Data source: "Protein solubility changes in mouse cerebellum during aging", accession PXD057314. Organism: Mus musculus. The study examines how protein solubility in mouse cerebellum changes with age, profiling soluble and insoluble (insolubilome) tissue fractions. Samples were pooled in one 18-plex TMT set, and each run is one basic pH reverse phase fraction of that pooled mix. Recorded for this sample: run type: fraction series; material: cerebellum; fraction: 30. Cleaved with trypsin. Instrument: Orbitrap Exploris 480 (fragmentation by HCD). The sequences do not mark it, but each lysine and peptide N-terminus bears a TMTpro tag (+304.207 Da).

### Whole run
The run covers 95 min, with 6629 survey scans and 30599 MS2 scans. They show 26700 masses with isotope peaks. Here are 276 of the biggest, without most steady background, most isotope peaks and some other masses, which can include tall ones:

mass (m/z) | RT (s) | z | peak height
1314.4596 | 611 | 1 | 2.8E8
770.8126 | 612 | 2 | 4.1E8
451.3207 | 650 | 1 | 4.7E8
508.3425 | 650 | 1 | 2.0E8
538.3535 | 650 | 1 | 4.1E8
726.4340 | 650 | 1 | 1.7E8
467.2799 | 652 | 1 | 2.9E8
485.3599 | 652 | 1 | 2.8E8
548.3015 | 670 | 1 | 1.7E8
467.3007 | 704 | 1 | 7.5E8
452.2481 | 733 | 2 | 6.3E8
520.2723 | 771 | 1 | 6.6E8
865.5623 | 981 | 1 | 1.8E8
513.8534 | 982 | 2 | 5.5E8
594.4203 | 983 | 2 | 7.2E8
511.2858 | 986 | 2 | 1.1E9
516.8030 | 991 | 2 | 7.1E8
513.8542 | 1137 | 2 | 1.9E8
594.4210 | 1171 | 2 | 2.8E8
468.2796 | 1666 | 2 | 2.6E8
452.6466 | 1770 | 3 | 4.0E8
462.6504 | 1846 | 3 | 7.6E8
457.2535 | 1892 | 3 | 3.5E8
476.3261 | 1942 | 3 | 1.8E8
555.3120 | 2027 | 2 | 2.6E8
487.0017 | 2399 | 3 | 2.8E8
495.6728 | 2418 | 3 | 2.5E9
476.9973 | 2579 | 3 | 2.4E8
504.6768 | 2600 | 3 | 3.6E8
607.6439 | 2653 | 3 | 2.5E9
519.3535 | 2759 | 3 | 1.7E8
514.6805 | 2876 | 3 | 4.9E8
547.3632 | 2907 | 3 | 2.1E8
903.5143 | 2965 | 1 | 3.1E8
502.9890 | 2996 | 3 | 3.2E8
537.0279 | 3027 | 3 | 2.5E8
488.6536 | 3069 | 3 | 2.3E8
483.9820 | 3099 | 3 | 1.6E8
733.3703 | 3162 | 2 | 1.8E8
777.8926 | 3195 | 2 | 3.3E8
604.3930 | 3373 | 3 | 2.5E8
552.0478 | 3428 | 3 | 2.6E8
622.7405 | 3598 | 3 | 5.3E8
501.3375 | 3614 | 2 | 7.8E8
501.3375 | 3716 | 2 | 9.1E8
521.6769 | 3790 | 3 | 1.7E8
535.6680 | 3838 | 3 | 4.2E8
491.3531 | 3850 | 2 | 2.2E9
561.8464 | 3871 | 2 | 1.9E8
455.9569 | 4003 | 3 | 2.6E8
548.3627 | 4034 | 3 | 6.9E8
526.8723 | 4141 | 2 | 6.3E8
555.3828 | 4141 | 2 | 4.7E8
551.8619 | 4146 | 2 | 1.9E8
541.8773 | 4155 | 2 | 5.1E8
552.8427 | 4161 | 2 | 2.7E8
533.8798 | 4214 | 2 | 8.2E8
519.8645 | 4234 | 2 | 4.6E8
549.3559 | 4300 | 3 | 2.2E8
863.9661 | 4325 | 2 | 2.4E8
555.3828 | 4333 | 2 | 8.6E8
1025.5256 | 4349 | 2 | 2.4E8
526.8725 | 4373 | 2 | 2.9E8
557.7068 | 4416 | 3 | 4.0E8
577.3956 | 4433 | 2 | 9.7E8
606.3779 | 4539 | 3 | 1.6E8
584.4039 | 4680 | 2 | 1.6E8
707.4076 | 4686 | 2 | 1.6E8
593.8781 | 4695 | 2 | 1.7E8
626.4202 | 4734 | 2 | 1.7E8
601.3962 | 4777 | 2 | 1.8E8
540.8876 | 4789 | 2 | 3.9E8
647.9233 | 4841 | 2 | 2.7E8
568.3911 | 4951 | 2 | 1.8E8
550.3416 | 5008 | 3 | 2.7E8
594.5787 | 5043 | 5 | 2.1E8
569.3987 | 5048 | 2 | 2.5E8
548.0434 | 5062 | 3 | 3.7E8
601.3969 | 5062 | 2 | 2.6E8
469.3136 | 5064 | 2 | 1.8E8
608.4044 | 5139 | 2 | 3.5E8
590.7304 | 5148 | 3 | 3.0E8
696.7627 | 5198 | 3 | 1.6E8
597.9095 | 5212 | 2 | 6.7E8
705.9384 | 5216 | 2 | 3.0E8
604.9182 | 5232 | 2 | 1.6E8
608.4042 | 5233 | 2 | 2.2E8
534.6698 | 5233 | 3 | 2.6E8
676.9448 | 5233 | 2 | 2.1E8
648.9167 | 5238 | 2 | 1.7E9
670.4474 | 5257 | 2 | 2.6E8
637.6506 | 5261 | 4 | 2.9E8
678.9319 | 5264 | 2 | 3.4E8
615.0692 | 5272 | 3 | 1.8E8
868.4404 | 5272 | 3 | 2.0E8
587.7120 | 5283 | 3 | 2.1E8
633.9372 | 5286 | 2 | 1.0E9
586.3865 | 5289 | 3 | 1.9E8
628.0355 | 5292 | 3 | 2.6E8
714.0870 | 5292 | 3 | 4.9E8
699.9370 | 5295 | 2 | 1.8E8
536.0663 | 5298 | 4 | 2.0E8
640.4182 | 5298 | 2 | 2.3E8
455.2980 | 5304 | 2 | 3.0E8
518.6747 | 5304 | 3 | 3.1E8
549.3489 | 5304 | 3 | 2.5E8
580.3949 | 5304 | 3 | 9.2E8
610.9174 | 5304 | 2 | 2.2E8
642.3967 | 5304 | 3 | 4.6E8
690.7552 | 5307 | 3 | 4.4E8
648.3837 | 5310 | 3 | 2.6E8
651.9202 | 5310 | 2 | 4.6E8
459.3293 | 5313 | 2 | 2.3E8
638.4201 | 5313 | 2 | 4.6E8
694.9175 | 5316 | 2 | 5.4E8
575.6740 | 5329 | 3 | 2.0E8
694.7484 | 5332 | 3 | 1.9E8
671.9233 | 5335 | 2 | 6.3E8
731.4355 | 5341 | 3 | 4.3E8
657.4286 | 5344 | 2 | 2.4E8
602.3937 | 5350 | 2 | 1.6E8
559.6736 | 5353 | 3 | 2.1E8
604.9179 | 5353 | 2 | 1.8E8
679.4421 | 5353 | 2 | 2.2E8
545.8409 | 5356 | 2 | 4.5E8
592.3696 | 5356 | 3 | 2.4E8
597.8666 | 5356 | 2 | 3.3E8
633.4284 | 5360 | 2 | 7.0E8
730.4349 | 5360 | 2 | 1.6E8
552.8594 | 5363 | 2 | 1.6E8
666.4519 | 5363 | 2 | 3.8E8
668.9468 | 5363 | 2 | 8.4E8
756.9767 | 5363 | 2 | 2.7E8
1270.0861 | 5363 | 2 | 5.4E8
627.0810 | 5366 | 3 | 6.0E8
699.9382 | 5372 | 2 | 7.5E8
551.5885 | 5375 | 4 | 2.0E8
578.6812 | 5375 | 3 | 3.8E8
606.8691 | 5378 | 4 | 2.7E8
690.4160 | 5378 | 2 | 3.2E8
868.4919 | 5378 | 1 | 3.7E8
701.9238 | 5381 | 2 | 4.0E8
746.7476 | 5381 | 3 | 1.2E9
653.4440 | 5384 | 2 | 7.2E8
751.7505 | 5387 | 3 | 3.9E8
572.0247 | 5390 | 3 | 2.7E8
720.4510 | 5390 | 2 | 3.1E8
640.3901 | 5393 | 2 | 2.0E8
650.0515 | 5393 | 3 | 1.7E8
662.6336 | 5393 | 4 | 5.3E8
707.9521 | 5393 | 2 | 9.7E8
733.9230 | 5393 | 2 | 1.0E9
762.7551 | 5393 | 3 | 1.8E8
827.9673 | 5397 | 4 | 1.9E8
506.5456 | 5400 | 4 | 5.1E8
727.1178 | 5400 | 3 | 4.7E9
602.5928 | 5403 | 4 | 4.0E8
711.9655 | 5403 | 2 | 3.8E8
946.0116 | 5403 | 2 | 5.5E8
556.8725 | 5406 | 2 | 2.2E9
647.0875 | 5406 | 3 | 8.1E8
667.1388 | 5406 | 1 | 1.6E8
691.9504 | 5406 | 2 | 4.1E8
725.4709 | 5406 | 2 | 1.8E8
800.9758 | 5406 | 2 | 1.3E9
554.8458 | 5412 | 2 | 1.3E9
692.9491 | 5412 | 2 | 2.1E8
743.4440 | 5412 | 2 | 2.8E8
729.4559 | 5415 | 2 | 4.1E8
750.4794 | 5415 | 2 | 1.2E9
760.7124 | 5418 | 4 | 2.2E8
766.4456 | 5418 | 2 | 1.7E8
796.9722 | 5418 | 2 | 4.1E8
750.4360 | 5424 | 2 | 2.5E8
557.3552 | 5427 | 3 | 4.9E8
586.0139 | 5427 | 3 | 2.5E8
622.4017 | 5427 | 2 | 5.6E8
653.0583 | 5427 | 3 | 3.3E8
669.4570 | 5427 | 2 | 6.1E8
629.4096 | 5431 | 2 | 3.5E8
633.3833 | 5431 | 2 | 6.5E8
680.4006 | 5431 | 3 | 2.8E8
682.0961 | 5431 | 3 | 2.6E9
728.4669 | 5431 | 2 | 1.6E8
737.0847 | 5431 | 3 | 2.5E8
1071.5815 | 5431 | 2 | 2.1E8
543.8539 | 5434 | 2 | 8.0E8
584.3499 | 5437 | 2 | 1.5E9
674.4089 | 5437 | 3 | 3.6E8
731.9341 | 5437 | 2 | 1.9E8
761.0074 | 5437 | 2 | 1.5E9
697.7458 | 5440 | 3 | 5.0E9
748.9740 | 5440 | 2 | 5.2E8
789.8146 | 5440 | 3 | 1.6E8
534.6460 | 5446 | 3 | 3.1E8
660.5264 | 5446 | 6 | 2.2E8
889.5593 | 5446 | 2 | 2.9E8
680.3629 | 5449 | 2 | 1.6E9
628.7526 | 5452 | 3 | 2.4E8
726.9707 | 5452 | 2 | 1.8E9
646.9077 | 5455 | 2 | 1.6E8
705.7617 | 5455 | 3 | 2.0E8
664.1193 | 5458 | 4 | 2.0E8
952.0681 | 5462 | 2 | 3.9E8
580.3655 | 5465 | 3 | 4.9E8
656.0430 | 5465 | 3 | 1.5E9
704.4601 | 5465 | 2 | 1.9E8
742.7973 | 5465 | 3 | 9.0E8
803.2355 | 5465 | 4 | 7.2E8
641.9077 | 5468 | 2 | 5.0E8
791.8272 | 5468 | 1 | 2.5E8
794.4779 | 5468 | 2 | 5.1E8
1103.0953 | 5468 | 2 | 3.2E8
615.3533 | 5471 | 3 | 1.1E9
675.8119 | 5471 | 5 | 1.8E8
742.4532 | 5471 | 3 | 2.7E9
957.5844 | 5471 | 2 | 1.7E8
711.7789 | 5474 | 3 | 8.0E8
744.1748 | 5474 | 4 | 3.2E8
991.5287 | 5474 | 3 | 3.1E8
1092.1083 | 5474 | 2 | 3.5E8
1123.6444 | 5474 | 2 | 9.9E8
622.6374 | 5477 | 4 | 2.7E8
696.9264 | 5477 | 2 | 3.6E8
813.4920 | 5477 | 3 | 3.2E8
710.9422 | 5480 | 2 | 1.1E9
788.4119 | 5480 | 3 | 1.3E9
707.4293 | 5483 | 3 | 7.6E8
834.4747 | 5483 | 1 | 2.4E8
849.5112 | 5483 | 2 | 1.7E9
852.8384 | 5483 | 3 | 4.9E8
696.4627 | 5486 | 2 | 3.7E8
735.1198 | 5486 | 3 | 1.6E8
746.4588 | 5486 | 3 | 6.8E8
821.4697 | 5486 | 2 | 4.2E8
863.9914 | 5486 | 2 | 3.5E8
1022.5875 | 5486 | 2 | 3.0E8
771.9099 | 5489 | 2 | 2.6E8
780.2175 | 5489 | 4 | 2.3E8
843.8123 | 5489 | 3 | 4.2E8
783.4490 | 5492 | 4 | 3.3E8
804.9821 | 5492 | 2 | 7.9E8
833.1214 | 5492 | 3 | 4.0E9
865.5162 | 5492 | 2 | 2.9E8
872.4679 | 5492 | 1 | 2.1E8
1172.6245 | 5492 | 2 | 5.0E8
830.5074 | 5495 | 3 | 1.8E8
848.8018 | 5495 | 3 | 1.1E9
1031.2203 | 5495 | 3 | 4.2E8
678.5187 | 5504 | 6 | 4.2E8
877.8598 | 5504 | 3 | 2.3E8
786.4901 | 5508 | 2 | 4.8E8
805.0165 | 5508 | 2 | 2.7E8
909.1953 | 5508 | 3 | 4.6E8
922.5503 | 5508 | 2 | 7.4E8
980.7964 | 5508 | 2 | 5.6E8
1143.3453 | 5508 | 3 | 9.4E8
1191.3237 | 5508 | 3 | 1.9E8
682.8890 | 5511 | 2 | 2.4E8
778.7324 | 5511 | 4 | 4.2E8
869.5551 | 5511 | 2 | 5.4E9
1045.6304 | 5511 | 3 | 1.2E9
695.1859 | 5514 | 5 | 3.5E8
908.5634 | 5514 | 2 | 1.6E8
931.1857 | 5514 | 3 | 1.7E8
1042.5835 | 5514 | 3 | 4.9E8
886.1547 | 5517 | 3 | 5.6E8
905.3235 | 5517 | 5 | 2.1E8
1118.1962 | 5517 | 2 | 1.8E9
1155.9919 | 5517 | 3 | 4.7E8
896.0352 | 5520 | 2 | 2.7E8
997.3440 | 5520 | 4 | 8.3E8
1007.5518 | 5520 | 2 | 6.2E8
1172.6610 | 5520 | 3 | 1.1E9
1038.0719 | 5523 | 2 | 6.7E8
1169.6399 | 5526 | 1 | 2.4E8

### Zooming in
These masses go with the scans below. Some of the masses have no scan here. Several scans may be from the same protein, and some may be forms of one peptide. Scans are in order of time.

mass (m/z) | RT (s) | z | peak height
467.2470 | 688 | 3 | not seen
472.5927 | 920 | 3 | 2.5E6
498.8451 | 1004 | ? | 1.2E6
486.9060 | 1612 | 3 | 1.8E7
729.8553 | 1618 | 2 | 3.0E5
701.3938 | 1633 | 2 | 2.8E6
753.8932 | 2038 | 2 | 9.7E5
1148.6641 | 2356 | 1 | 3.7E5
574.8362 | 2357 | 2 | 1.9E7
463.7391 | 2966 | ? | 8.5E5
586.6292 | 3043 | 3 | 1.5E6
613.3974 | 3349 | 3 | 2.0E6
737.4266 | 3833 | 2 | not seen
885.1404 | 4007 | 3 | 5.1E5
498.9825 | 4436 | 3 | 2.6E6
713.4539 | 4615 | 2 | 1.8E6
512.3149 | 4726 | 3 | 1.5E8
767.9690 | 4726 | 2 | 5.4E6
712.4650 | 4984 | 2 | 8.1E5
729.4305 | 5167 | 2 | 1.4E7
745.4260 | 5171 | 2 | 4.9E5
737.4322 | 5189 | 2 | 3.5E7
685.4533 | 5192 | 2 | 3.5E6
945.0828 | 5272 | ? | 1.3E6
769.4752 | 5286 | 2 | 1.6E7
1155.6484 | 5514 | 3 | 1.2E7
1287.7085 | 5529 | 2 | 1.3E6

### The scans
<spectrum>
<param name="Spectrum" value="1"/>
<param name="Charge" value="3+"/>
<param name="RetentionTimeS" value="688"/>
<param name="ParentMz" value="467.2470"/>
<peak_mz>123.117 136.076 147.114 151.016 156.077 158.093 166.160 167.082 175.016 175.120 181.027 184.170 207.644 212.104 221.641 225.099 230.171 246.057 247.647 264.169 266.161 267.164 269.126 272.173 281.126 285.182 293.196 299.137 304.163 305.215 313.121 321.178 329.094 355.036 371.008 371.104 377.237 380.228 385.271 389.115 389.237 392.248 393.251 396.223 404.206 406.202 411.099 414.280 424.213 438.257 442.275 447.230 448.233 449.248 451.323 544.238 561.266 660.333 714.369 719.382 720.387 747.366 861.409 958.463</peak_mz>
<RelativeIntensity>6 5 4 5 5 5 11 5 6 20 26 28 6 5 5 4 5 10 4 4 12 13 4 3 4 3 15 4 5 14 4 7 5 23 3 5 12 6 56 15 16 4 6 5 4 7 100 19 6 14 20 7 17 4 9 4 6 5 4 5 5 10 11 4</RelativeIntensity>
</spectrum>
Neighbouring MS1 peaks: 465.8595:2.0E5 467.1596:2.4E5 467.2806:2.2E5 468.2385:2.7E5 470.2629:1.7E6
Assignments: 175.120 -> y1 +R, 304.163 -> y2 +E, 561.266 -> y4 +QE, 660.333 -> y5 +V, 747.366 -> y6 +S, 861.409 -> y7 +N, 958.463 -> y8 +P, 442.275 -> b1 +H, 221.641 -> b1++, 158.093 -> y1-NH3, 544.238 -> y4-NH3, 414.280 -> a1, 305.215 -> cleaved tag
Best hit: HPNSVQEER
Confidence in the match: firm, 99%
Other candidates: n/a
Protein: Nitric oxide synthase 1 (Nos1, Q9Z0J4)

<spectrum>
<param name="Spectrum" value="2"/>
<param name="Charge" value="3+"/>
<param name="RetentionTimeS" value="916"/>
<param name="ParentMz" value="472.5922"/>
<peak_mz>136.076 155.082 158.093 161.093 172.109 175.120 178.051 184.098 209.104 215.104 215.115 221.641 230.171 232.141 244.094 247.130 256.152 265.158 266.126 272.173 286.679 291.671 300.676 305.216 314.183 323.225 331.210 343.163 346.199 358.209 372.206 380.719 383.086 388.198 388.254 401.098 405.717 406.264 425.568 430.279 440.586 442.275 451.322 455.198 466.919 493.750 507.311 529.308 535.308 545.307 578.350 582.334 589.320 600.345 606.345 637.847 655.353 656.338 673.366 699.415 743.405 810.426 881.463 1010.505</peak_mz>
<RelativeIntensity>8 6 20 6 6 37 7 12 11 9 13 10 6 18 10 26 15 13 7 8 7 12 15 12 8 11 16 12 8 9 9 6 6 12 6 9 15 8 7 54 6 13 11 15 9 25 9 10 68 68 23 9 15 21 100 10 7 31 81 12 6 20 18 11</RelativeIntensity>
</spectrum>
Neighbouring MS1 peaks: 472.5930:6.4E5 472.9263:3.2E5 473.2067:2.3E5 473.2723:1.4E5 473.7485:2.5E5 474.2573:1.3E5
Assignments: 175.120 -> y1 +R, 232.141 -> y2 +G, 331.210 -> y3 +V, 430.279 -> y4 +V, 545.307 -> y5 +D, 673.366 -> y6 +Q, 810.426 -> y7 +H, 405.717 -> y7++, 881.463 -> y8 +A, 1010.505 -> y9 +E, 406.264 -> b1 +T, 535.308 -> b2 +E, 606.345 -> b3 +A, 743.405 -> b4 +H, 372.206 -> b4++, 493.750 -> b6++ +QD, 158.093 -> y1-NH3, 215.115 -> y2-NH3, 314.183 -> y3-NH3, 655.353 -> y6-H2O, 656.338 -> y6-NH3, 507.311 -> a2, 578.350 -> a3, 466.919 -> p-NH3+++, 209.104 -> internal AH, 215.104 -> internal DV, 244.094 -> internal QD, 266.126 -> internal HQ, 343.163 -> internal QDV, 305.216 -> cleaved tag
Best hit: TEAHQDVVGR
Confidence in the match: firm, 99%
Other candidates: n/a
Protein: RNA cytidine acetyltransferase (Nat10, Q8K224)

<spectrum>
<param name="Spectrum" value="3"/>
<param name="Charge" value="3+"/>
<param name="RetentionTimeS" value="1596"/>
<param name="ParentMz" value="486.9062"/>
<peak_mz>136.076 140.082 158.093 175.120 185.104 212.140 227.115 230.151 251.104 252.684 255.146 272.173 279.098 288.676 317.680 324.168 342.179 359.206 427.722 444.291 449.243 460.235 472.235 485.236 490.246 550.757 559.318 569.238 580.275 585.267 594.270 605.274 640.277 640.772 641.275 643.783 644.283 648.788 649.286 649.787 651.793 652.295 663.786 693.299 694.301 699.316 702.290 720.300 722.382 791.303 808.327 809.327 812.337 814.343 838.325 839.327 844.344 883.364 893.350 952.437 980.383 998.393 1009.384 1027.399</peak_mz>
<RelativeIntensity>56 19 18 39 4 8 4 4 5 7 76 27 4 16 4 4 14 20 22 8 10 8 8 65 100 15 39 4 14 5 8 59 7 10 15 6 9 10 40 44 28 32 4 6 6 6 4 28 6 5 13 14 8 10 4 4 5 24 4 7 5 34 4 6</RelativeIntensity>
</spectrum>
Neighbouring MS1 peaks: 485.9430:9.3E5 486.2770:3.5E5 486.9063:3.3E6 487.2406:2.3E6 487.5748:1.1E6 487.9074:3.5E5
Assignments: 175.120 -> y1 +R, 272.173 -> y2 +P, 359.206 -> y3 +S, 490.246 -> y4 +M, 605.274 -> y5 +D, 720.300 -> y6 +D, 883.364 -> y7 +Y, 998.393 -> y8 +D, 288.676 -> b2++ +RD, 427.722 -> b4++ +YD, 485.236 -> b5++ +D, 550.757 -> b6++ +M, 594.270 -> b7++ +S, 158.093 -> y1-NH3, 255.146 -> y2-NH3, 342.179 -> y3-NH3, 472.235 -> y4-H2O, 702.290 -> y6-H2O, 980.383 -> y8-H2O, 559.318 -> b2-NH3, 722.382 -> b3-NH3, 952.437 -> b5-NH3, 585.267 -> b7-H2O++, 251.104 -> internal DY-CO, 279.098 -> internal DY, 136.076 -> immonium Y
Best hit: RDYDDMSPR
Confidence in the match: firm, 99%
Other candidates: n/a
Protein: Heterogeneous nuclear ribonucleoprotein K (Hnrnpk, P61979)

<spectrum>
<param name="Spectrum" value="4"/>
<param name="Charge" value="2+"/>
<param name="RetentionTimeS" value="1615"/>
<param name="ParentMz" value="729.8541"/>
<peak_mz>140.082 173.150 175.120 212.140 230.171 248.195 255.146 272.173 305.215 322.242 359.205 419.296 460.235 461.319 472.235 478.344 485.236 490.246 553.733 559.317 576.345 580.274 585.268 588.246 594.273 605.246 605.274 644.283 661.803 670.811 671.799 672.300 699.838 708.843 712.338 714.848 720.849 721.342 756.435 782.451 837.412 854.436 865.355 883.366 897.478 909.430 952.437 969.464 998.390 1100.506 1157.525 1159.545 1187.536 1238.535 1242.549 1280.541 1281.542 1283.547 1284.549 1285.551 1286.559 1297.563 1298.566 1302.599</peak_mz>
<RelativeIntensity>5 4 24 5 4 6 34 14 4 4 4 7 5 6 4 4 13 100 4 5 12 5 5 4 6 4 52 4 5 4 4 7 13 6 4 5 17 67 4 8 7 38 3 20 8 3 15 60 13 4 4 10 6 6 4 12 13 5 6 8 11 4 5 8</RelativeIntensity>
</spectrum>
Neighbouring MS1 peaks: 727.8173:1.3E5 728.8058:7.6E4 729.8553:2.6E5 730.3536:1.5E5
Same neutral mass as scan 3, at another charge and at about the same time. The peaks in common include scan 3's b7++, y1, y2, y3, y4, y5, y7 and y8.
Assignments: 175.120 -> y1 +R, 272.173 -> y2 +P, 359.205 -> y3 +S, 490.246 -> y4 +M, 605.274 -> y5 +D, 883.366 -> y7 +YD, 998.390 -> y8 +D, 461.319 -> b1 +R, 576.345 -> b2 +D, 854.436 -> b4 +YD, 969.464 -> b5 +D, 485.236 -> b5++, 1100.506 -> b6 +M, 1187.536 -> b7 +S, 594.273 -> b7++, 255.146 -> y2-NH3, 472.235 -> y4-H2O, 588.246 -> y5-NH3, 865.355 -> y7-H2O, 559.317 -> b2-NH3, 837.412 -> b4-NH3, 952.437 -> b5-NH3, 585.268 -> b7-H2O++, 1159.545 -> a7, 720.849 -> p-H2O++, 721.342 -> p-NH3++, 305.215 -> cleaved tag
Best hit: RDYDDMSPR
Confidence in the match: firm, 99%
Other candidates: n/a
Protein: Heterogeneous nuclear ribonucleoprotein K (Hnrnpk, P61979)

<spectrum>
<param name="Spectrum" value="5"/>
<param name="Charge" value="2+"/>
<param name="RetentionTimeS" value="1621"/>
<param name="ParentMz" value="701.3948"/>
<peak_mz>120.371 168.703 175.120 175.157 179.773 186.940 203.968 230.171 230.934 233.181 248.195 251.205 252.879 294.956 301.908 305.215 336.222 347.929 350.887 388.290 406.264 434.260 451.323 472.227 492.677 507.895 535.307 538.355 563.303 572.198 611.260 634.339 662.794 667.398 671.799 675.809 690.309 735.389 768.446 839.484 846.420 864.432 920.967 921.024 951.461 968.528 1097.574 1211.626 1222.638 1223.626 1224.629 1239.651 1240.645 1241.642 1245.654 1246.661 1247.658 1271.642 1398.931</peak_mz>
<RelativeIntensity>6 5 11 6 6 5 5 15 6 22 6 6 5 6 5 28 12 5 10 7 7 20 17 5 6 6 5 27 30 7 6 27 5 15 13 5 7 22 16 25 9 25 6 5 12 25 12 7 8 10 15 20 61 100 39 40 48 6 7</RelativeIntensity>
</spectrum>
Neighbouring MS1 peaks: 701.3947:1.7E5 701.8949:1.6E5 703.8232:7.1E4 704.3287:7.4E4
Assignments: 451.323 -> y1 +K, 538.355 -> y2 +S, 667.398 -> y3 +E, 768.446 -> y4 +T, 839.484 -> y5 +A, 968.528 -> y6 +E, 434.260 -> b1 +E, 563.303 -> b2 +E, 634.339 -> b3 +A, 735.389 -> b4 +T, 864.432 -> b5 +E, 951.461 -> b6 +S, 846.420 -> b5-H2O, 406.264 -> a1, 535.307 -> a2, 305.215 -> cleaved tag
Best hit: EEATESK
Confidence in the match: firm, 99%
Other candidates: n/a
Protein: U2 snRNP-associated SURP motif-containing protein (U2surp, Q6NV83)

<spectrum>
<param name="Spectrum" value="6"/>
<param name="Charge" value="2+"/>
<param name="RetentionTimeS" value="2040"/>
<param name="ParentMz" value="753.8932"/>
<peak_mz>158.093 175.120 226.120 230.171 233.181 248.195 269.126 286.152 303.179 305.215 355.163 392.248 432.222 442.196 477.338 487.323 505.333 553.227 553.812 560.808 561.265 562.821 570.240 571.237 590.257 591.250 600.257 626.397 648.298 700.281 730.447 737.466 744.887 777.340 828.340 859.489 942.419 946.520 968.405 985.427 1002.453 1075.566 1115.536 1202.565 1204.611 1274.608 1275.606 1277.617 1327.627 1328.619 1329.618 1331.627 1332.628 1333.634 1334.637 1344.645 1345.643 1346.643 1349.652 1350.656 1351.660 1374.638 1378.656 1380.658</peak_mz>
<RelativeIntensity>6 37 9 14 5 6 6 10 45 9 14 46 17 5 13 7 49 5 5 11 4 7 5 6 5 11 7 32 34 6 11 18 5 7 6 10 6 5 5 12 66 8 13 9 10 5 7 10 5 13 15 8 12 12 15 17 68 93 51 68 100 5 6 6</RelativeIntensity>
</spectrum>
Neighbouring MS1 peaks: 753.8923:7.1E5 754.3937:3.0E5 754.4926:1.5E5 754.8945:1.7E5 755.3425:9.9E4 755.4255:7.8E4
Assignments: 175.120 -> y1 +R, 303.179 -> y2 +Q, 432.222 -> y3 +E, 561.265 -> y4 +E, 648.298 -> y5 +S, 777.340 -> y6 +E, 1002.453 -> y8 +PQ, 1115.536 -> y9 +L, 392.248 -> b1 +S, 505.333 -> b2 +L, 730.447 -> b4 +PQ, 859.489 -> b5 +E, 946.520 -> b6 +S, 1075.566 -> b7 +E, 1204.611 -> b8 +E, 158.093 -> y1-NH3, 286.152 -> y2-NH3, 985.427 -> y8-NH3, 487.323 -> b2-H2O, 477.338 -> a2, 744.887 -> p-H2O++, 355.163 -> internal PQE, 442.196 -> internal PQES, 571.237 -> internal PQESE, 700.281 -> internal PQESEE, 305.215 -> cleaved tag
Best hit: SLPQESEEQR
Confidence in the match: firm, 99%
Other candidates: n/a
Protein: DDRGK domain-containing protein 1 (Ddrgk1, Q80WW9)

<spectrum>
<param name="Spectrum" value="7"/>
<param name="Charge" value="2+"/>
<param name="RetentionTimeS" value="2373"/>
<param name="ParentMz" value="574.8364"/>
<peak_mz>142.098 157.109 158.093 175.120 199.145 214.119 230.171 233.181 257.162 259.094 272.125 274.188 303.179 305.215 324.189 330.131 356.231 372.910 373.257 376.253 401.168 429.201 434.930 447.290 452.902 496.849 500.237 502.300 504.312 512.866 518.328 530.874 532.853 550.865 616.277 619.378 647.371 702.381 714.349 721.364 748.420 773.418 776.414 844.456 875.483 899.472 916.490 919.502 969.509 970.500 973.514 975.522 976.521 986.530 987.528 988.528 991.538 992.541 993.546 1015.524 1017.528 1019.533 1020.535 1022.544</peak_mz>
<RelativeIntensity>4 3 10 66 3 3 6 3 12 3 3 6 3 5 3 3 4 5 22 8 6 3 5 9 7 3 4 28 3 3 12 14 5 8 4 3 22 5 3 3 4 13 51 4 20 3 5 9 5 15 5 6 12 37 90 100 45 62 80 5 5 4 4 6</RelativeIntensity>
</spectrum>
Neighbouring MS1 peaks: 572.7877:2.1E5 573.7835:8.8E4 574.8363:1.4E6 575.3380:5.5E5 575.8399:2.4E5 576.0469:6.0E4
Assignments: 175.120 -> y1 +R, 274.188 -> y2 +V, 373.257 -> y3 +V, 502.300 -> y4 +E, 702.381 -> y6 +AE, 773.418 -> y7 +A, 376.253 -> b1 +A, 447.290 -> b2 +A, 518.328 -> b3 +A, 647.371 -> b4 +E, 776.414 -> b5 +E, 875.483 -> b6 +V, 157.109 -> y1-H2O, 158.093 -> y1-NH3, 257.162 -> y2-NH3, 356.231 -> y3-NH3, 619.378 -> a4, 748.420 -> a5, 272.125 -> internal AAE, 330.131 -> internal AEE, 401.168 -> internal AAEE, 429.201 -> internal AEEV, 305.215 -> cleaved tag
Best hit: AAAEEVVR
Confidence in the match: firm, 99%
Other candidates: n/a
Protein: Diacylglycerol kinase (Dgkz, A2AHJ7)

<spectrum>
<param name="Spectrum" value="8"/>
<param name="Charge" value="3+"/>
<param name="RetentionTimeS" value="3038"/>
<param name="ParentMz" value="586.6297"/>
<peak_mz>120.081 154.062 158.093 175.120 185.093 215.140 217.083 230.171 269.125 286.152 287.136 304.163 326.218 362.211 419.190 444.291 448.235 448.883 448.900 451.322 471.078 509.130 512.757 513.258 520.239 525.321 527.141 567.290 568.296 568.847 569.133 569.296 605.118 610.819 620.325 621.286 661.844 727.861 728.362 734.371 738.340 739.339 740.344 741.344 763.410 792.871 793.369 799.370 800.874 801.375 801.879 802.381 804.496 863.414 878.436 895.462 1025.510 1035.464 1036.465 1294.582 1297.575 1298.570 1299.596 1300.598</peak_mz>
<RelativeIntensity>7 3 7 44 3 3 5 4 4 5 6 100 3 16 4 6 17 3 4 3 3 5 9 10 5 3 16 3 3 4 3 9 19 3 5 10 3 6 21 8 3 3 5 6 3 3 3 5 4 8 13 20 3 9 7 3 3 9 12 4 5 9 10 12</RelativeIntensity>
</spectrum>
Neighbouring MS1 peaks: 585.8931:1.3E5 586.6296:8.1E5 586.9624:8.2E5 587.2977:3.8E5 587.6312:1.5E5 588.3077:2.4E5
Assignments: 175.120 -> y1 +R, 304.163 -> y2 +E, 419.190 -> y3 +D, 520.239 -> y4 +T, 621.286 -> y5 +T, 734.371 -> y6 +L, 863.414 -> y7 +E, 1035.464 -> y9 +GD, 362.211 -> b3++ +RFD, 895.462 -> b5 +GD, 448.235 -> b5++, 512.757 -> b6++ +E, 569.296 -> b7++ +L, 727.861 -> b10++ +TTD, 158.093 -> y1-NH3, 286.152 -> y2-H2O, 287.136 -> y2-NH3, 763.410 -> b4-NH3, 878.436 -> b5-NH3, 610.819 -> b8-H2O++, 215.140 -> internal LT, 217.083 -> internal TD, 120.081 -> immonium F, 513.258 -> b6++ isotope
Best hit: RFDGDELTTDER
Confidence in the match: firm, 99%
Other candidates: n/a
Protein: Zinc finger ZZ-type and EF-hand domain-containing protein 1 (Zzef1, Q5SSH7)

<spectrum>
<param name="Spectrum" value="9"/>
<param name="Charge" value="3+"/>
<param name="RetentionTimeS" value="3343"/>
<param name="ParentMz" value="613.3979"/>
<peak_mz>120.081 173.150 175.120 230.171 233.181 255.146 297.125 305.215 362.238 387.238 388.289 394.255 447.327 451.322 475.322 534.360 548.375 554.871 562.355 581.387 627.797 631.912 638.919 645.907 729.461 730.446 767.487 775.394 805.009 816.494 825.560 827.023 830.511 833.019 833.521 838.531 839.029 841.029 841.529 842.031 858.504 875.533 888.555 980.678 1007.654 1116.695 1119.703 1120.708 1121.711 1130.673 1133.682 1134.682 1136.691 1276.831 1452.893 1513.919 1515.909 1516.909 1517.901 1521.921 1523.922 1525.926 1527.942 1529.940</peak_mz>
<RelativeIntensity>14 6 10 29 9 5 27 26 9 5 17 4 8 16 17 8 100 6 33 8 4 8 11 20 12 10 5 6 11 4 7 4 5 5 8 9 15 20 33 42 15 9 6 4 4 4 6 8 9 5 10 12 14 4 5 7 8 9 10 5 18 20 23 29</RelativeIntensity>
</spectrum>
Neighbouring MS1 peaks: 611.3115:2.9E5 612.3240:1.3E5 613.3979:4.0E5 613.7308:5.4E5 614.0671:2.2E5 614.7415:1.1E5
Assignments: 451.322 -> y1 +K, 548.375 -> y2 +P, 980.678 -> y3 +K, 554.871 -> y4++ +Q, 1276.831 -> y6 +PA, 638.919 -> y6++, 362.238 -> b1 +G, 475.322 -> b2 +L, 562.355 -> b3 +S, 730.446 -> b5 +PA, 858.504 -> b6 +Q, 645.907 -> b7++ +K, 447.327 -> a2, 534.360 -> a3, 830.511 -> a6, 729.461 -> internal PAQK, 305.215 -> cleaved tag
Best hit: GLSPAQKPK
Confidence in the match: firm, 99%
Other candidates: n/a
Protein: Zinc finger protein 638 (Znf638, Q61464)

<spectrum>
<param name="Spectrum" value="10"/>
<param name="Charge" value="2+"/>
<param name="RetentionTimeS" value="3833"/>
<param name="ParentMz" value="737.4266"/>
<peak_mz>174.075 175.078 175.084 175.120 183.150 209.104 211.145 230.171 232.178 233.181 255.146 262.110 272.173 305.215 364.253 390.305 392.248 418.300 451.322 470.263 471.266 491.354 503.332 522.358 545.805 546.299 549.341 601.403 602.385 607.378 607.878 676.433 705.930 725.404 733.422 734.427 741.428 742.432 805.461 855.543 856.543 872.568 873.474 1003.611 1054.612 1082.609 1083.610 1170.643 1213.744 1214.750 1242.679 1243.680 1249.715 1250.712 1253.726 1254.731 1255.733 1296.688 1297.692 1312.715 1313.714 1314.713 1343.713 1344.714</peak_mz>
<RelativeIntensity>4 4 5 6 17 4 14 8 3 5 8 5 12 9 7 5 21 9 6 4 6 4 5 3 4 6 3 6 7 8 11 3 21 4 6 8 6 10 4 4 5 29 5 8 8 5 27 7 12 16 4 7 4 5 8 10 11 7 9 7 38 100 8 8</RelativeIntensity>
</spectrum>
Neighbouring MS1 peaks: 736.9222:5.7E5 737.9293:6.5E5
Assignments: 451.322 -> y1 +K, 522.358 -> y2 +A, 418.300 -> b1 +L, 549.341 -> b2 +M, 734.427 -> b4 +GQ, 805.461 -> b5 +A, 676.433 -> y4-CH4SO, 390.305 -> a1, 305.215 -> cleaved tag
Best hit: LMGQAM(ox)AK
Confidence in the match: good, 90%
Other candidates: n/a
Protein: Nitric oxide synthase 1 (Nos1, Q9Z0J4)

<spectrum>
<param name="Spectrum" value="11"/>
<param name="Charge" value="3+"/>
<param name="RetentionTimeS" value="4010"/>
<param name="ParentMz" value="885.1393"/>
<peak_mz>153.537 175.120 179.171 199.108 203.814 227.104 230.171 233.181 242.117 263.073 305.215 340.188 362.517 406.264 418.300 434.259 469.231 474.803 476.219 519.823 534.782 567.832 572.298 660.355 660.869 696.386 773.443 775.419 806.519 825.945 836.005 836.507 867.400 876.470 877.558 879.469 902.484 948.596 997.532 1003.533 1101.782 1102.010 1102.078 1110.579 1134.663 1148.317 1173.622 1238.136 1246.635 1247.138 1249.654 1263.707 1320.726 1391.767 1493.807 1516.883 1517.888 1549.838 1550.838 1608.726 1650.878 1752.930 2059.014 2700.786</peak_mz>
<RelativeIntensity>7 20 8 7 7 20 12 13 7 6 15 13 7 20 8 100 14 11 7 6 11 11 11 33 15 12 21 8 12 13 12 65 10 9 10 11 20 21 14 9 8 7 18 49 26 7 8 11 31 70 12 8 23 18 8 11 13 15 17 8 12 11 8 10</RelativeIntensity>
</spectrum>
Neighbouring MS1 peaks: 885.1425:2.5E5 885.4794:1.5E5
Assignments: 175.120 -> y1 +R, 806.519 -> y5, 877.558 -> y6 +A, 948.596 -> y7 +A, 474.803 -> y7++, 1134.663 -> y9 +GE, 567.832 -> y9++, 1263.707 -> y10 +E, 1320.726 -> y11 +G, 660.869 -> y11++, 1391.767 -> y12 +A, 696.386 -> y12++, 1549.838 -> y14 +GT, 775.419 -> y14++, 1650.878 -> y15 +T, 825.945 -> y15++, 876.470 -> y16++ +T, 997.532 -> y18++ +LE, 1110.579 -> y20++ +PE, 434.259 -> b1 +E, 660.355 -> b3 +PE, 773.443 -> b4 +L, 902.484 -> b5 +E, 1003.533 -> b6 +T, 1102.078 -> y20-NH3++, 406.264 -> a1, 879.469 -> p-NH3+++, 199.108 -> internal PE-CO, 227.104 -> internal PE, 340.188 -> internal PEL, 469.231 -> internal PELE, 305.215 -> cleaved tag, 1550.838 -> y14 isotope
Best hit: EPELETTGTAGEGEAAAAGKR
Confidence in the match: firm, 99%
Other candidates: n/a
Protein: ATP-dependent RNA helicase DDX51 (Ddx51, Q6P9R1)

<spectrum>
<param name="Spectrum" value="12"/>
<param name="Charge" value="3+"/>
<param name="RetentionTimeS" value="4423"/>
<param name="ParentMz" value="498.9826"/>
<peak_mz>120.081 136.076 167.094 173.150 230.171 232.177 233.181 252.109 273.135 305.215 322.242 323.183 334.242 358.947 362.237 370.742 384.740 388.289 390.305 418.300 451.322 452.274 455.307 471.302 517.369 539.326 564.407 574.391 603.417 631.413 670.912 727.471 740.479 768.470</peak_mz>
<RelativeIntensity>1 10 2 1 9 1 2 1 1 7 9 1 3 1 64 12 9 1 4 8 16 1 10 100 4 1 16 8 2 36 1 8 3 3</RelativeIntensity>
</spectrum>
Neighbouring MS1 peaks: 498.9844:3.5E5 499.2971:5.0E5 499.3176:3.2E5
Assignments: 451.322 -> y1 +K, 564.407 -> y2 +L, 727.471 -> y3 +Y, 539.326 -> y7++, 418.300 -> b1 +I, 517.369 -> b2 +V, 574.391 -> b3 +G, 631.413 -> b4 +G, 768.470 -> b5 +H, 384.740 -> b5++, 390.305 -> a1, 603.417 -> a4, 740.479 -> a5, 252.109 -> internal GGH, 136.076 -> immonium Y, 305.215 -> cleaved tag
Best hit: IVGGHYLK
Confidence in the match: firm, 99%
Other candidates: n/a
Protein: Ras GTPase-activating protein 2 (Rasa2, P58069)

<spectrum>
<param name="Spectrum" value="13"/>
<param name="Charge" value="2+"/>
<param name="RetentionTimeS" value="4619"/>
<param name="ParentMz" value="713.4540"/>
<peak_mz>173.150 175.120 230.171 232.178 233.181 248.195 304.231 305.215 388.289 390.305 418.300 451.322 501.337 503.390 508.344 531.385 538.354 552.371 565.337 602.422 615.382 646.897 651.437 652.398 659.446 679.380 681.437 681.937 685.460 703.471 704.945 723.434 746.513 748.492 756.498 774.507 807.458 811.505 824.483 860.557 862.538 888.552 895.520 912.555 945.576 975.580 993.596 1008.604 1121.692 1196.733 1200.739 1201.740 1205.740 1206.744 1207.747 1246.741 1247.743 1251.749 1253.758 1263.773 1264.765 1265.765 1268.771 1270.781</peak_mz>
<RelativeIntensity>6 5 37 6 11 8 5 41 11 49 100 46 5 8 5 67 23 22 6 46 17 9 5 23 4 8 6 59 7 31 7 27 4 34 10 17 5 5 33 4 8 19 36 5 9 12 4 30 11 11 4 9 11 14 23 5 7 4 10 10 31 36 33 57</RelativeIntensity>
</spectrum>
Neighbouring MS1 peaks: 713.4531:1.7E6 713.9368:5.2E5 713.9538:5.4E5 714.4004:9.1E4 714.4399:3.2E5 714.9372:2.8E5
Assignments: 451.322 -> y1 +K, 538.354 -> y2 +S, 652.398 -> y3 +N, 723.434 -> y4 +A, 824.483 -> y5 +T, 895.520 -> y6 +A, 1008.604 -> y7 +L, 418.300 -> b1 +L, 531.385 -> b2 +L, 602.422 -> b3 +A, 703.471 -> b4 +T, 774.507 -> b5 +A, 888.552 -> b6 +N, 975.580 -> b7 +S, 807.458 -> y5-NH3, 685.460 -> b4-H2O, 756.498 -> b5-H2O, 390.305 -> a1, 503.390 -> a2, 746.513 -> a5, 860.557 -> a6, 704.945 -> p-NH3++, 305.215 -> cleaved tag
Best hit: LLATANSK
Confidence in the match: firm, 99%
Other candidates: n/a
Protein: DDB1- and CUL4-associated factor 5 (Dcaf5, Q80T85)

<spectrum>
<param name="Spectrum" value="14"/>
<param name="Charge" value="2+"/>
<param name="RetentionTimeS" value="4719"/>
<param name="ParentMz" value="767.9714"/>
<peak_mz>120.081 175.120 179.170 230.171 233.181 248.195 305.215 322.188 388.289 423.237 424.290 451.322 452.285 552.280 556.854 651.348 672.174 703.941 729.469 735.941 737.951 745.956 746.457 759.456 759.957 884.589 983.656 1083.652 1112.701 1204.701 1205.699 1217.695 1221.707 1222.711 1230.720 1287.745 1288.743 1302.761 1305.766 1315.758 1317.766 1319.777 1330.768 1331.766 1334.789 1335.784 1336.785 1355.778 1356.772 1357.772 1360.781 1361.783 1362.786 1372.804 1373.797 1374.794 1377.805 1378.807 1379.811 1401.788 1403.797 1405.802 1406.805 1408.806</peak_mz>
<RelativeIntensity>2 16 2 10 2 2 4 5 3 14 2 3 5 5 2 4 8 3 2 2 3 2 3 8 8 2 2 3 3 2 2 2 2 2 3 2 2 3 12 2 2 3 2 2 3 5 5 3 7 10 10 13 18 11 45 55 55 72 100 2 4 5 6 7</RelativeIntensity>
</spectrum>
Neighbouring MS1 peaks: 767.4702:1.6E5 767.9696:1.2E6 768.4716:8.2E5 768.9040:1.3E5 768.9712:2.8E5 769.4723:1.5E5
Assignments: 175.120 -> y1 +R, 322.188 -> y2 +F, 423.237 -> y3 +T, 552.280 -> y4 +E, 651.348 -> y5 +V, 1083.652 -> y6 +K, 452.285 -> b1 +F, 884.589 -> b2 +K, 983.656 -> b3 +V, 1112.701 -> b4 +E, 556.854 -> b4++, 424.290 -> a1, 759.456 -> p-NH3++, 120.081 -> immonium F, 305.215 -> cleaved tag, 759.957 -> p-NH3++ isotope
Best hit: FKVETFR
Confidence in the match: good, 90%
Other candidates: n/a
Protein: Phosphatidylethanolamine-binding protein 1 (Pebp1, P70296)

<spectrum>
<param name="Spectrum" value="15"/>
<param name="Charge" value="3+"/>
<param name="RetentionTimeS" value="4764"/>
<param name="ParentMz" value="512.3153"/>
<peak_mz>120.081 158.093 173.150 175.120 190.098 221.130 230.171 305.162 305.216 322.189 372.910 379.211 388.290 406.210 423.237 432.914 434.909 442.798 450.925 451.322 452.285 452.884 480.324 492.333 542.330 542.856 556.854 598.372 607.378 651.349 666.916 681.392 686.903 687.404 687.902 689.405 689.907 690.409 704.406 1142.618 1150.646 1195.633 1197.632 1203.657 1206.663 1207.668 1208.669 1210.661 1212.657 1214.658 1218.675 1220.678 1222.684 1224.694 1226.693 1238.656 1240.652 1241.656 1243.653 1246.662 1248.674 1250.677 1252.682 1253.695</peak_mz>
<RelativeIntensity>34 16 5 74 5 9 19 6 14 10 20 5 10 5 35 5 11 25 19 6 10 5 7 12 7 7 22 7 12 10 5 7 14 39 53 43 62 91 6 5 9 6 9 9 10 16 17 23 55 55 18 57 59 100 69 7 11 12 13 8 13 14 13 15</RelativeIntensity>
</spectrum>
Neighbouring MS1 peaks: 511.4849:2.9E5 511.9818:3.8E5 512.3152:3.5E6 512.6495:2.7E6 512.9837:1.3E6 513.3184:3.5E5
Same neutral mass as scan 14, at another charge. The peaks in common include scan 14's b1, b4++, y1, y2, y3 and y5.
Assignments: 175.120 -> y1 +R, 322.189 -> y2 +F, 423.237 -> y3 +T, 651.349 -> y5 +VE, 542.330 -> y6++ +K, 452.285 -> b1 +F, 442.798 -> b2++ +K, 492.333 -> b3++ +V, 556.854 -> b4++ +E, 607.378 -> b5++ +T, 158.093 -> y1-NH3, 305.162 -> y2-NH3, 406.210 -> y3-NH3, 598.372 -> b5-H2O++, 120.081 -> immonium F, 305.216 -> cleaved tag
Best hit: FKVETFR
Confidence in the match: firm, 99%
Other candidates: n/a
Protein: Phosphatidylethanolamine-binding protein 1 (Pebp1, P70296)

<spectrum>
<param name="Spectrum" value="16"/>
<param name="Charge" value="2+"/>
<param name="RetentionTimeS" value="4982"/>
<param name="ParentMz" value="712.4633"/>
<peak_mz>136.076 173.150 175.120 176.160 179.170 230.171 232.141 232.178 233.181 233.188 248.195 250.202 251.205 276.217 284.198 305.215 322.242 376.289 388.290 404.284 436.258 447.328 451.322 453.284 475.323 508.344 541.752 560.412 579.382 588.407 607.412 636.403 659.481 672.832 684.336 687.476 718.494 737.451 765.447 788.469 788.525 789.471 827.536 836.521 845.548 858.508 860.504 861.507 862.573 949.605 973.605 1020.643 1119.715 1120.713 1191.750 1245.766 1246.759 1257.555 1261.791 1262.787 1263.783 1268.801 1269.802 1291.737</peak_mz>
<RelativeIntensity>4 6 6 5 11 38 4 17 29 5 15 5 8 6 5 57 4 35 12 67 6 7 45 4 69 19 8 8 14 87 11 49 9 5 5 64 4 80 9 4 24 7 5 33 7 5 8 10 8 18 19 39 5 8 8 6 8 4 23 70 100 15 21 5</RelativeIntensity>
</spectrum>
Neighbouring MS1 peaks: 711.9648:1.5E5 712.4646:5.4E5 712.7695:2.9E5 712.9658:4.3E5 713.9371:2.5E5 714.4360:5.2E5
Assignments: 451.322 -> y1 +K, 579.382 -> y2 +Q, 636.403 -> y3 +G, 737.451 -> y4 +T, 836.521 -> y5 +V, 949.605 -> y6 +L, 1020.643 -> y7 +A, 404.284 -> b1 +V, 475.323 -> b2 +A, 588.407 -> b3 +L, 687.476 -> b4 +V, 788.525 -> b5 +T, 845.548 -> b6 +G, 973.605 -> b7 +Q, 827.536 -> b6-H2O, 376.289 -> a1, 447.328 -> a2, 560.412 -> a3, 659.481 -> a4, 284.198 -> internal ALV, 305.215 -> cleaved tag
Best hit: VALVTGQK
Confidence in the match: firm, 99%
Other candidates: n/a
Protein: ATP-dependent RNA helicase DDX51 (Ddx51, Q6P9R1)

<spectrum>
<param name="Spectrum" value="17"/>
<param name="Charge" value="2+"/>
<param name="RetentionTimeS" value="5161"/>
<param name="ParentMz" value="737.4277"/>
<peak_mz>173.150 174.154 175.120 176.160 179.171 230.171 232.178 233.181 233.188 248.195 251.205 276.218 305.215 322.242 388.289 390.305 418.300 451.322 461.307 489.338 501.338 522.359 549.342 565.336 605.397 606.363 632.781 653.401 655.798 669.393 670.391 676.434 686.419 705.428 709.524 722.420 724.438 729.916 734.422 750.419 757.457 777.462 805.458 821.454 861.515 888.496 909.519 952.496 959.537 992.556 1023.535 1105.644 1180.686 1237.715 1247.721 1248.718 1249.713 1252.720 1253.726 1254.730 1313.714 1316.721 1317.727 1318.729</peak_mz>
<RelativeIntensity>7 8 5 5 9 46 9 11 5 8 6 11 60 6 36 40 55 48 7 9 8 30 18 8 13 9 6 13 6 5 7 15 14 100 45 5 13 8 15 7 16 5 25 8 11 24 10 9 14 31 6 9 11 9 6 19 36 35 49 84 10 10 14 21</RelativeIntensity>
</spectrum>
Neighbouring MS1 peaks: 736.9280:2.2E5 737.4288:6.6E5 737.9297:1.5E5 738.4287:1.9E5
The same precursor as scan 10, but 22 min later. A modification may sit on another residue here, which would move the fragments between the two sites. The peaks in common include scan 10's b1, y1 and y2.
Assignments: 451.322 -> y1 +K, 522.359 -> y2 +A, 653.401 -> y3 +M, 724.438 -> y4 +A, 909.519 -> y6 +GQ, 418.300 -> b1 +L, 565.336 -> b2 +M(ox), 750.419 -> b4 +GQ, 821.454 -> b5 +A, 952.496 -> b6 +M, 1023.535 -> b7 +A, 992.556 -> y7-CH4SO, 501.338 -> b2-CH4SO, 686.419 -> b4-CH4SO, 757.457 -> b5-CH4SO, 888.496 -> b6-CH4SO, 959.537 -> b7-CH4SO, 390.305 -> a1, 722.420 -> a4, 705.428 -> p-CH4SO++, 305.215 -> cleaved tag
Best hit: LM(ox)GQAMAK
Confidence in the match: fair, 75%
Other candidates: LMGQAM(ox)AK, speculative, 20%
Protein: Nitric oxide synthase 1 (Nos1, Q9Z0J4)

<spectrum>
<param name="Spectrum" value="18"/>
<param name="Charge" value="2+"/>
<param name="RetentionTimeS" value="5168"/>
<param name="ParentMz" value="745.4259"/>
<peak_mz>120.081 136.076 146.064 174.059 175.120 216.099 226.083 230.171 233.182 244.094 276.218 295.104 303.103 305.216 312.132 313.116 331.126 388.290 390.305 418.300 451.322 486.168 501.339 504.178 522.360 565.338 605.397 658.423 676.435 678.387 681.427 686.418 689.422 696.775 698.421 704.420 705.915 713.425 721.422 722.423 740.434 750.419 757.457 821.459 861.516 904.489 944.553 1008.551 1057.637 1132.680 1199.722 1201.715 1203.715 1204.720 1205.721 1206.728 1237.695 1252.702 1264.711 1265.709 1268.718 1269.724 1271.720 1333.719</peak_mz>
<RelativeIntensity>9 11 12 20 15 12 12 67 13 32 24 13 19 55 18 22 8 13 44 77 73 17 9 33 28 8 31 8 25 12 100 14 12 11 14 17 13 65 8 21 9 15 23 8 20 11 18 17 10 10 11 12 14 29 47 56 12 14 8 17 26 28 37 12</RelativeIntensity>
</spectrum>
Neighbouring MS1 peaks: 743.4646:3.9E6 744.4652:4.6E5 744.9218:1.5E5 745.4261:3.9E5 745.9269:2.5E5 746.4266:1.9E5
Relative to scan 10, the neutral mass is about 16.00 Da heavier. The peaks in common include scan 10's b1, y1 and y2. Moved by the same mass: that scan's b2 to 565.338, b4 to 750.419, b5 to 821.459.
Assignments: 451.322 -> y1 +K, 522.360 -> y2 +A, 740.434 -> y4 +AM(ox), 418.300 -> b1 +L, 565.338 -> b2 +M(ox), 750.419 -> b4 +GQ, 821.459 -> b5 +A, 605.397 -> y3-CH4SO, 676.435 -> y4-CH4SO, 722.423 -> y4-H2O, 861.516 -> y6-CH4SO, 1008.551 -> y7-CH4SO, 501.339 -> b2-CH4SO, 686.418 -> b4-CH4SO, 757.457 -> b5-CH4SO, 904.489 -> b6-CH4SO, 390.305 -> a1, 713.425 -> p-CH4SO++, 305.216 -> cleaved tag
Best hit: LM(ox)GQAM(ox)AK
Confidence in the match: firm, 99%
Other candidates: n/a
Protein: Nitric oxide synthase 1 (Nos1, Q9Z0J4)

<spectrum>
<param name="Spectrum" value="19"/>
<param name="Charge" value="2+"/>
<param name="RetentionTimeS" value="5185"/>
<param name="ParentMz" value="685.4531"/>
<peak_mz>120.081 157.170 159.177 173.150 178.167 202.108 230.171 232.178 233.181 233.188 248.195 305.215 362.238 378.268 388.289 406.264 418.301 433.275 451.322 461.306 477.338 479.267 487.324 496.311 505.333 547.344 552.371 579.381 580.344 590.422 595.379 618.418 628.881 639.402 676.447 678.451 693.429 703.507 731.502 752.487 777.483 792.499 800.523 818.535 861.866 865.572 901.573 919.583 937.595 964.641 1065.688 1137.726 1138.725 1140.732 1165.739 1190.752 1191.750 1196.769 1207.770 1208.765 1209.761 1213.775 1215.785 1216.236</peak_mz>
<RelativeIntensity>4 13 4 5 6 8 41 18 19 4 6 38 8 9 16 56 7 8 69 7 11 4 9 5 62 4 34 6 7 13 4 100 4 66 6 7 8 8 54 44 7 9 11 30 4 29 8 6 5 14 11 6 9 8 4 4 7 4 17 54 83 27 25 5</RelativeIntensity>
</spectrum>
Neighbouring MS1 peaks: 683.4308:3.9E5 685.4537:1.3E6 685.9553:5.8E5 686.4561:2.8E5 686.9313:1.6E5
Assignments: 451.322 -> y1 +K, 552.371 -> y2 +T, 639.402 -> y3 +S, 752.487 -> y4 +I, 865.572 -> y5 +I, 964.641 -> y6 +V, 406.264 -> b1 +T, 505.333 -> b2 +V, 618.418 -> b3 +I, 731.502 -> b4 +I, 818.535 -> b5 +S, 919.583 -> b6 +T, 487.324 -> b2-H2O, 800.523 -> b5-H2O, 901.573 -> b6-H2O, 378.268 -> a1, 477.338 -> a2, 590.422 -> a3, 703.507 -> a4, 676.447 -> p-H2O++, 305.215 -> cleaved tag
Best hit: TVIISTK
Confidence in the match: tentative, 50%
Other candidates: TVLLSTK, tentative, 50%
Protein: Low-density lipoprotein receptor-related protein 2 (Lrp2, A2ARV4) (or a close relative)

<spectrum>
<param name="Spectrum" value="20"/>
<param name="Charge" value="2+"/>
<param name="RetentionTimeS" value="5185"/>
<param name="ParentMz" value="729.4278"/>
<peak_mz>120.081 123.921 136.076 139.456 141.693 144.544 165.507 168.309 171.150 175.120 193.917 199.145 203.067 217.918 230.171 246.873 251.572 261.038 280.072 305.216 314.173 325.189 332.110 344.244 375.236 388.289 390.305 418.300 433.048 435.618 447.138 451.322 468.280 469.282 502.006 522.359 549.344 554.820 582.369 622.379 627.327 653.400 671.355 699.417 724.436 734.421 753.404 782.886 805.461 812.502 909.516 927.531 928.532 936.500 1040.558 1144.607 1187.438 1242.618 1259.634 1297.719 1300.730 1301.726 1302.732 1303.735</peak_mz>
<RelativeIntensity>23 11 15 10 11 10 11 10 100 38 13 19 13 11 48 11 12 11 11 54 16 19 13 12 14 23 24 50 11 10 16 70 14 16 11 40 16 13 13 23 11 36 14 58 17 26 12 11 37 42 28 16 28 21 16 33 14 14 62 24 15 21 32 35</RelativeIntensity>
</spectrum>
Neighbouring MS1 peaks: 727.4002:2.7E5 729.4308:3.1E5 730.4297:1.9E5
Relative to scan 10, the neutral mass is about 16.00 Da lighter. The peaks in common include that scan's b1, b2, b4, b5, y1 and y2.
Assignments: 451.322 -> y1 +K, 522.359 -> y2 +A, 653.400 -> y3 +M, 724.436 -> y4 +A, 909.516 -> y6 +GQ, 1040.558 -> y7 +M, 418.300 -> b1 +L, 549.344 -> b2 +M, 734.421 -> b4 +GQ, 805.461 -> b5 +A, 936.500 -> b6 +M, 390.305 -> a1, 305.216 -> cleaved tag
Best hit: LMGQAMAK
Confidence in the match: firm, 99%
Other candidates: n/a
Protein: Nitric oxide synthase 1 (Nos1, Q9Z0J4)

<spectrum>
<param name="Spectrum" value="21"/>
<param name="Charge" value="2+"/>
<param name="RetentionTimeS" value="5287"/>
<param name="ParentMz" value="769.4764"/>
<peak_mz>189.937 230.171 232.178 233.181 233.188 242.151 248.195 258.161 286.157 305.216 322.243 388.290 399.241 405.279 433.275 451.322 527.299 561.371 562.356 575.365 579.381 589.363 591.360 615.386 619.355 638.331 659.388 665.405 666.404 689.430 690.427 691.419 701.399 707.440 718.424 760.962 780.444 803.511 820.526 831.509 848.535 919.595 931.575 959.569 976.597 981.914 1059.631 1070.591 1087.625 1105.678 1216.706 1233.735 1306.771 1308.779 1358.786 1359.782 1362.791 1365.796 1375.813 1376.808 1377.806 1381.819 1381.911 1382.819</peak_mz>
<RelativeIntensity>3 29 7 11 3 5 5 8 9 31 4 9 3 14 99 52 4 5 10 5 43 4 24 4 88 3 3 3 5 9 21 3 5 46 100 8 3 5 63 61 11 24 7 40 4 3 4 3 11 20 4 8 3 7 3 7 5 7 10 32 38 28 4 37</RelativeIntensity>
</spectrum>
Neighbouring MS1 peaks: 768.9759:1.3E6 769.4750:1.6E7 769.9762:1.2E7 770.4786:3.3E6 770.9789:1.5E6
Assignments: 451.322 -> y1 +K, 579.381 -> y2 +Q, 707.440 -> y3 +Q, 820.526 -> y4 +L, 919.595 -> y5 +V, 1105.678 -> y6 +W, 433.275 -> b1 +Q, 619.355 -> b2 +W, 718.424 -> b3 +V, 831.509 -> b4 +L, 959.569 -> b5 +Q, 1087.625 -> b6 +Q, 561.371 -> y2-H2O, 562.356 -> y2-NH3, 689.430 -> y3-H2O, 701.399 -> b3-NH3, 1070.591 -> b6-NH3, 405.279 -> a1, 591.360 -> a2, 690.427 -> a3, 803.511 -> a4, 931.575 -> a5, 1059.631 -> a6, 760.962 -> p-NH3++, 242.151 -> internal LQ, 258.161 -> internal WV-CO, 286.157 -> internal WV, 399.241 -> internal WVL, 527.299 -> internal WVLQ, 305.216 -> cleaved tag
Best hit: QWVLQQK
Confidence in the match: firm, 99%
Other candidates: n/a
Protein: Outer kinetochore KNL1 complex subunit ZWINT (Zwint, Q9CQU5)

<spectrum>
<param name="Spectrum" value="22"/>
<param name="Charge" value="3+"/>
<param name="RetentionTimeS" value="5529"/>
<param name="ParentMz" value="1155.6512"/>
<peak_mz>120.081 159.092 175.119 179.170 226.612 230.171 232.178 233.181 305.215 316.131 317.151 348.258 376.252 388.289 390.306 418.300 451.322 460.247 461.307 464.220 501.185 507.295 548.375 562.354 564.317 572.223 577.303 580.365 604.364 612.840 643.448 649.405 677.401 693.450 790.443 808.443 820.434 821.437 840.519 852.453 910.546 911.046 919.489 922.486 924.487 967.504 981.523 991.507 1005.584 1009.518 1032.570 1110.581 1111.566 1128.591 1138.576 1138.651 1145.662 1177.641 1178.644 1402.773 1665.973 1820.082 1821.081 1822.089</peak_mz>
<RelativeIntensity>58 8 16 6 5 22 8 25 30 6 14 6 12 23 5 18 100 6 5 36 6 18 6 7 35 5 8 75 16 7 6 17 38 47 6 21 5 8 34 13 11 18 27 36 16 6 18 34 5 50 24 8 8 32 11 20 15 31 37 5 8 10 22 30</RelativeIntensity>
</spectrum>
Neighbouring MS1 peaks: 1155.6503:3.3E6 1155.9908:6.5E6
Assignments: 175.119 -> y1 +R, 820.434 -> y8, 967.504 -> y9 +F, 1177.641 -> y11 +PL, 1820.082 -> y14 +PLK, 910.546 -> y14++, 418.300 -> b1 +I, 604.364 -> b3 +GE, 790.443 -> b4 +W, 919.489 -> b5 +E, 1032.570 -> b6 +L, 1145.662 -> b7 +I, 390.306 -> a1, 643.448 -> internal PLK, 120.081 -> immonium F, 159.092 -> immonium W, 305.215 -> cleaved tag, 911.046 -> y14++ isotope, 1178.644 -> y11 isotope
Best hit: IGEWELIQESGVPLKPLFGPGYTGIR
Confidence in the match: good, 90%
Other candidates: n/a
Protein: Ubiquitin carboxyl-terminal hydrolase 5 (Usp5, P56399)

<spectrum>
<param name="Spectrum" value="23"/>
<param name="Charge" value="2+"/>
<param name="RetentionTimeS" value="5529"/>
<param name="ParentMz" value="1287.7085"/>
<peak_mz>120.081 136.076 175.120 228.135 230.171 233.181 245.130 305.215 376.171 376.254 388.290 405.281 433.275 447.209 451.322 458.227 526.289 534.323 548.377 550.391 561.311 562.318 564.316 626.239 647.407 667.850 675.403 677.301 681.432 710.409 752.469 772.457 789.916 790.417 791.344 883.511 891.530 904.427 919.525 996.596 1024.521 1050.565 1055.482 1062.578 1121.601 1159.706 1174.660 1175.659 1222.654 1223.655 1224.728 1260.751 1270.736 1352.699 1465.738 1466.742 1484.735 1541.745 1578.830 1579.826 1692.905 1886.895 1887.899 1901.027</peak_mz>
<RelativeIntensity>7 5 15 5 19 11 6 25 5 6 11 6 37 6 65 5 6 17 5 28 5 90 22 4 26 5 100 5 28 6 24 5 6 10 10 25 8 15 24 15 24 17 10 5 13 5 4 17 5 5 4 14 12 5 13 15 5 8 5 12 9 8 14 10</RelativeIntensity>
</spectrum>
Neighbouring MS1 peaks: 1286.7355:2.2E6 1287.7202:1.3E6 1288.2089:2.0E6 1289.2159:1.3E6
Assignments: 451.322 -> y1 +K, 550.391 -> y2 +V, 681.432 -> y3 +M, 752.469 -> y4 +A, 883.511 -> y5 +M, 996.596 -> y6 +I, 433.275 -> b1 +Q, 562.318 -> b2 +E, 675.403 -> b3 +L, 772.457 -> b4 +P, 919.525 -> b5 +F, 1050.565 -> b6 +M, 1121.601 -> b7 +A, 1222.654 -> b8 +T, 1465.738 -> b10 +EN, 1578.830 -> b11 +I, 1062.578 -> y16-H2O++, 405.281 -> a1, 534.323 -> a2, 647.407 -> a3, 891.530 -> a5, 228.135 -> internal NI, 245.130 -> internal PF, 376.171 -> internal PFM, 447.209 -> internal PFMA, 458.227 -> internal TENI, 677.301 -> internal PFMATE, 120.081 -> immonium F, 305.215 -> cleaved tag, 1223.655 -> b8 isotope, 1466.742 -> b10 isotope
Best hit: QELPFMATENIIMAMVK
Confidence in the match: firm, 99%
Other candidates: n/a
Protein: Adenylosuccinate lyase (Adsl, P54822)

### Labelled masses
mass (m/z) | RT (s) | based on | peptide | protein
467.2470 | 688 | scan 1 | HPNSVQEER | Nos1
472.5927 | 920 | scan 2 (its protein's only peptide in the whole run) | TEAHQDVVGR | Nat10 (rests on one peptide)
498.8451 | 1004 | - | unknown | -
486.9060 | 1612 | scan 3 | RDYDDMSPR | Hnrnpk
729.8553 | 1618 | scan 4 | RDYDDMSPR | Hnrnpk
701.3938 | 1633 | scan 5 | EEATESK | U2surp
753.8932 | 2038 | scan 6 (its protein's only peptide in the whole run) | SLPQESEEQR | Ddrgk1 (rests on one peptide)
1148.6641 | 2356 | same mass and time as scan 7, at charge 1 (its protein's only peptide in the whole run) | AAAEEVVR | Dgkz (rests on one peptide)
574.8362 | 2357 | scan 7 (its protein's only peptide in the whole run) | AAAEEVVR | Dgkz (rests on one peptide)
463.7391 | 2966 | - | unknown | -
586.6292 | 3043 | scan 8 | RFDGDELTTDER | Zzef1
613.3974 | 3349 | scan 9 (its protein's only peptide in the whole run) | GLSPAQKPK | Znf638 (rests on one peptide)
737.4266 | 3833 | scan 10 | LMGQAM(ox)AK | Nos1
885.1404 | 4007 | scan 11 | EPELETTGTAGEGEAAAAGKR | Ddx51
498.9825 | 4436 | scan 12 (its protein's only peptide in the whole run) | IVGGHYLK | Rasa2 (rests on one peptide)
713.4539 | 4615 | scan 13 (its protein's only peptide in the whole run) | LLATANSK | Dcaf5 (rests on one peptide)
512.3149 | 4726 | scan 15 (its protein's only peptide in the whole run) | FKVETFR | Pebp1 (rests on one peptide)
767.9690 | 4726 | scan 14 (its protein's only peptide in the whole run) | FKVETFR | Pebp1 (rests on one peptide)
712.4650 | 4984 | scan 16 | VALVTGQK | Ddx51
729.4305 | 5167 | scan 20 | LMGQAMAK | Nos1
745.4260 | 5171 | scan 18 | LM(ox)GQAM(ox)AK | Nos1
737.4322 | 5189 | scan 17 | LM(ox)GQAMAK (site uncertain) | Nos1
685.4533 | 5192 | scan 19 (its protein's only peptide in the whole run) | TVIISTK (I or L uncertain) | Lrp2 (or a close relative) (rests on one peptide)
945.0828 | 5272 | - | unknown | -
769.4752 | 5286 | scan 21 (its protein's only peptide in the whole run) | QWVLQQK | Zwint (rests on one peptide)
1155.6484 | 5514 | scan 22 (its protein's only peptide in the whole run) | IGEWELIQESGVPLKPLFGPGYTGIR | Usp5 (rests on one peptide)
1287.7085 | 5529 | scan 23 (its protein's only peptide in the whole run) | QELPFMATENIIMAMVK | Adsl (rests on one peptide)

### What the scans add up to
- Scans 1, 10, 17, 18 and 20: 2 peptides of Nitric oxide synthase 1 (Nos1, Q9Z0J4). These scans cover residues 744-751 and 830-838 of its 1429 residues.
- Scans 11 and 16: 2 peptides of ATP-dependent RNA helicase DDX51 (Ddx51, Q6P9R1). These scans cover residues 46-66 and 284-291 of its 639 residues.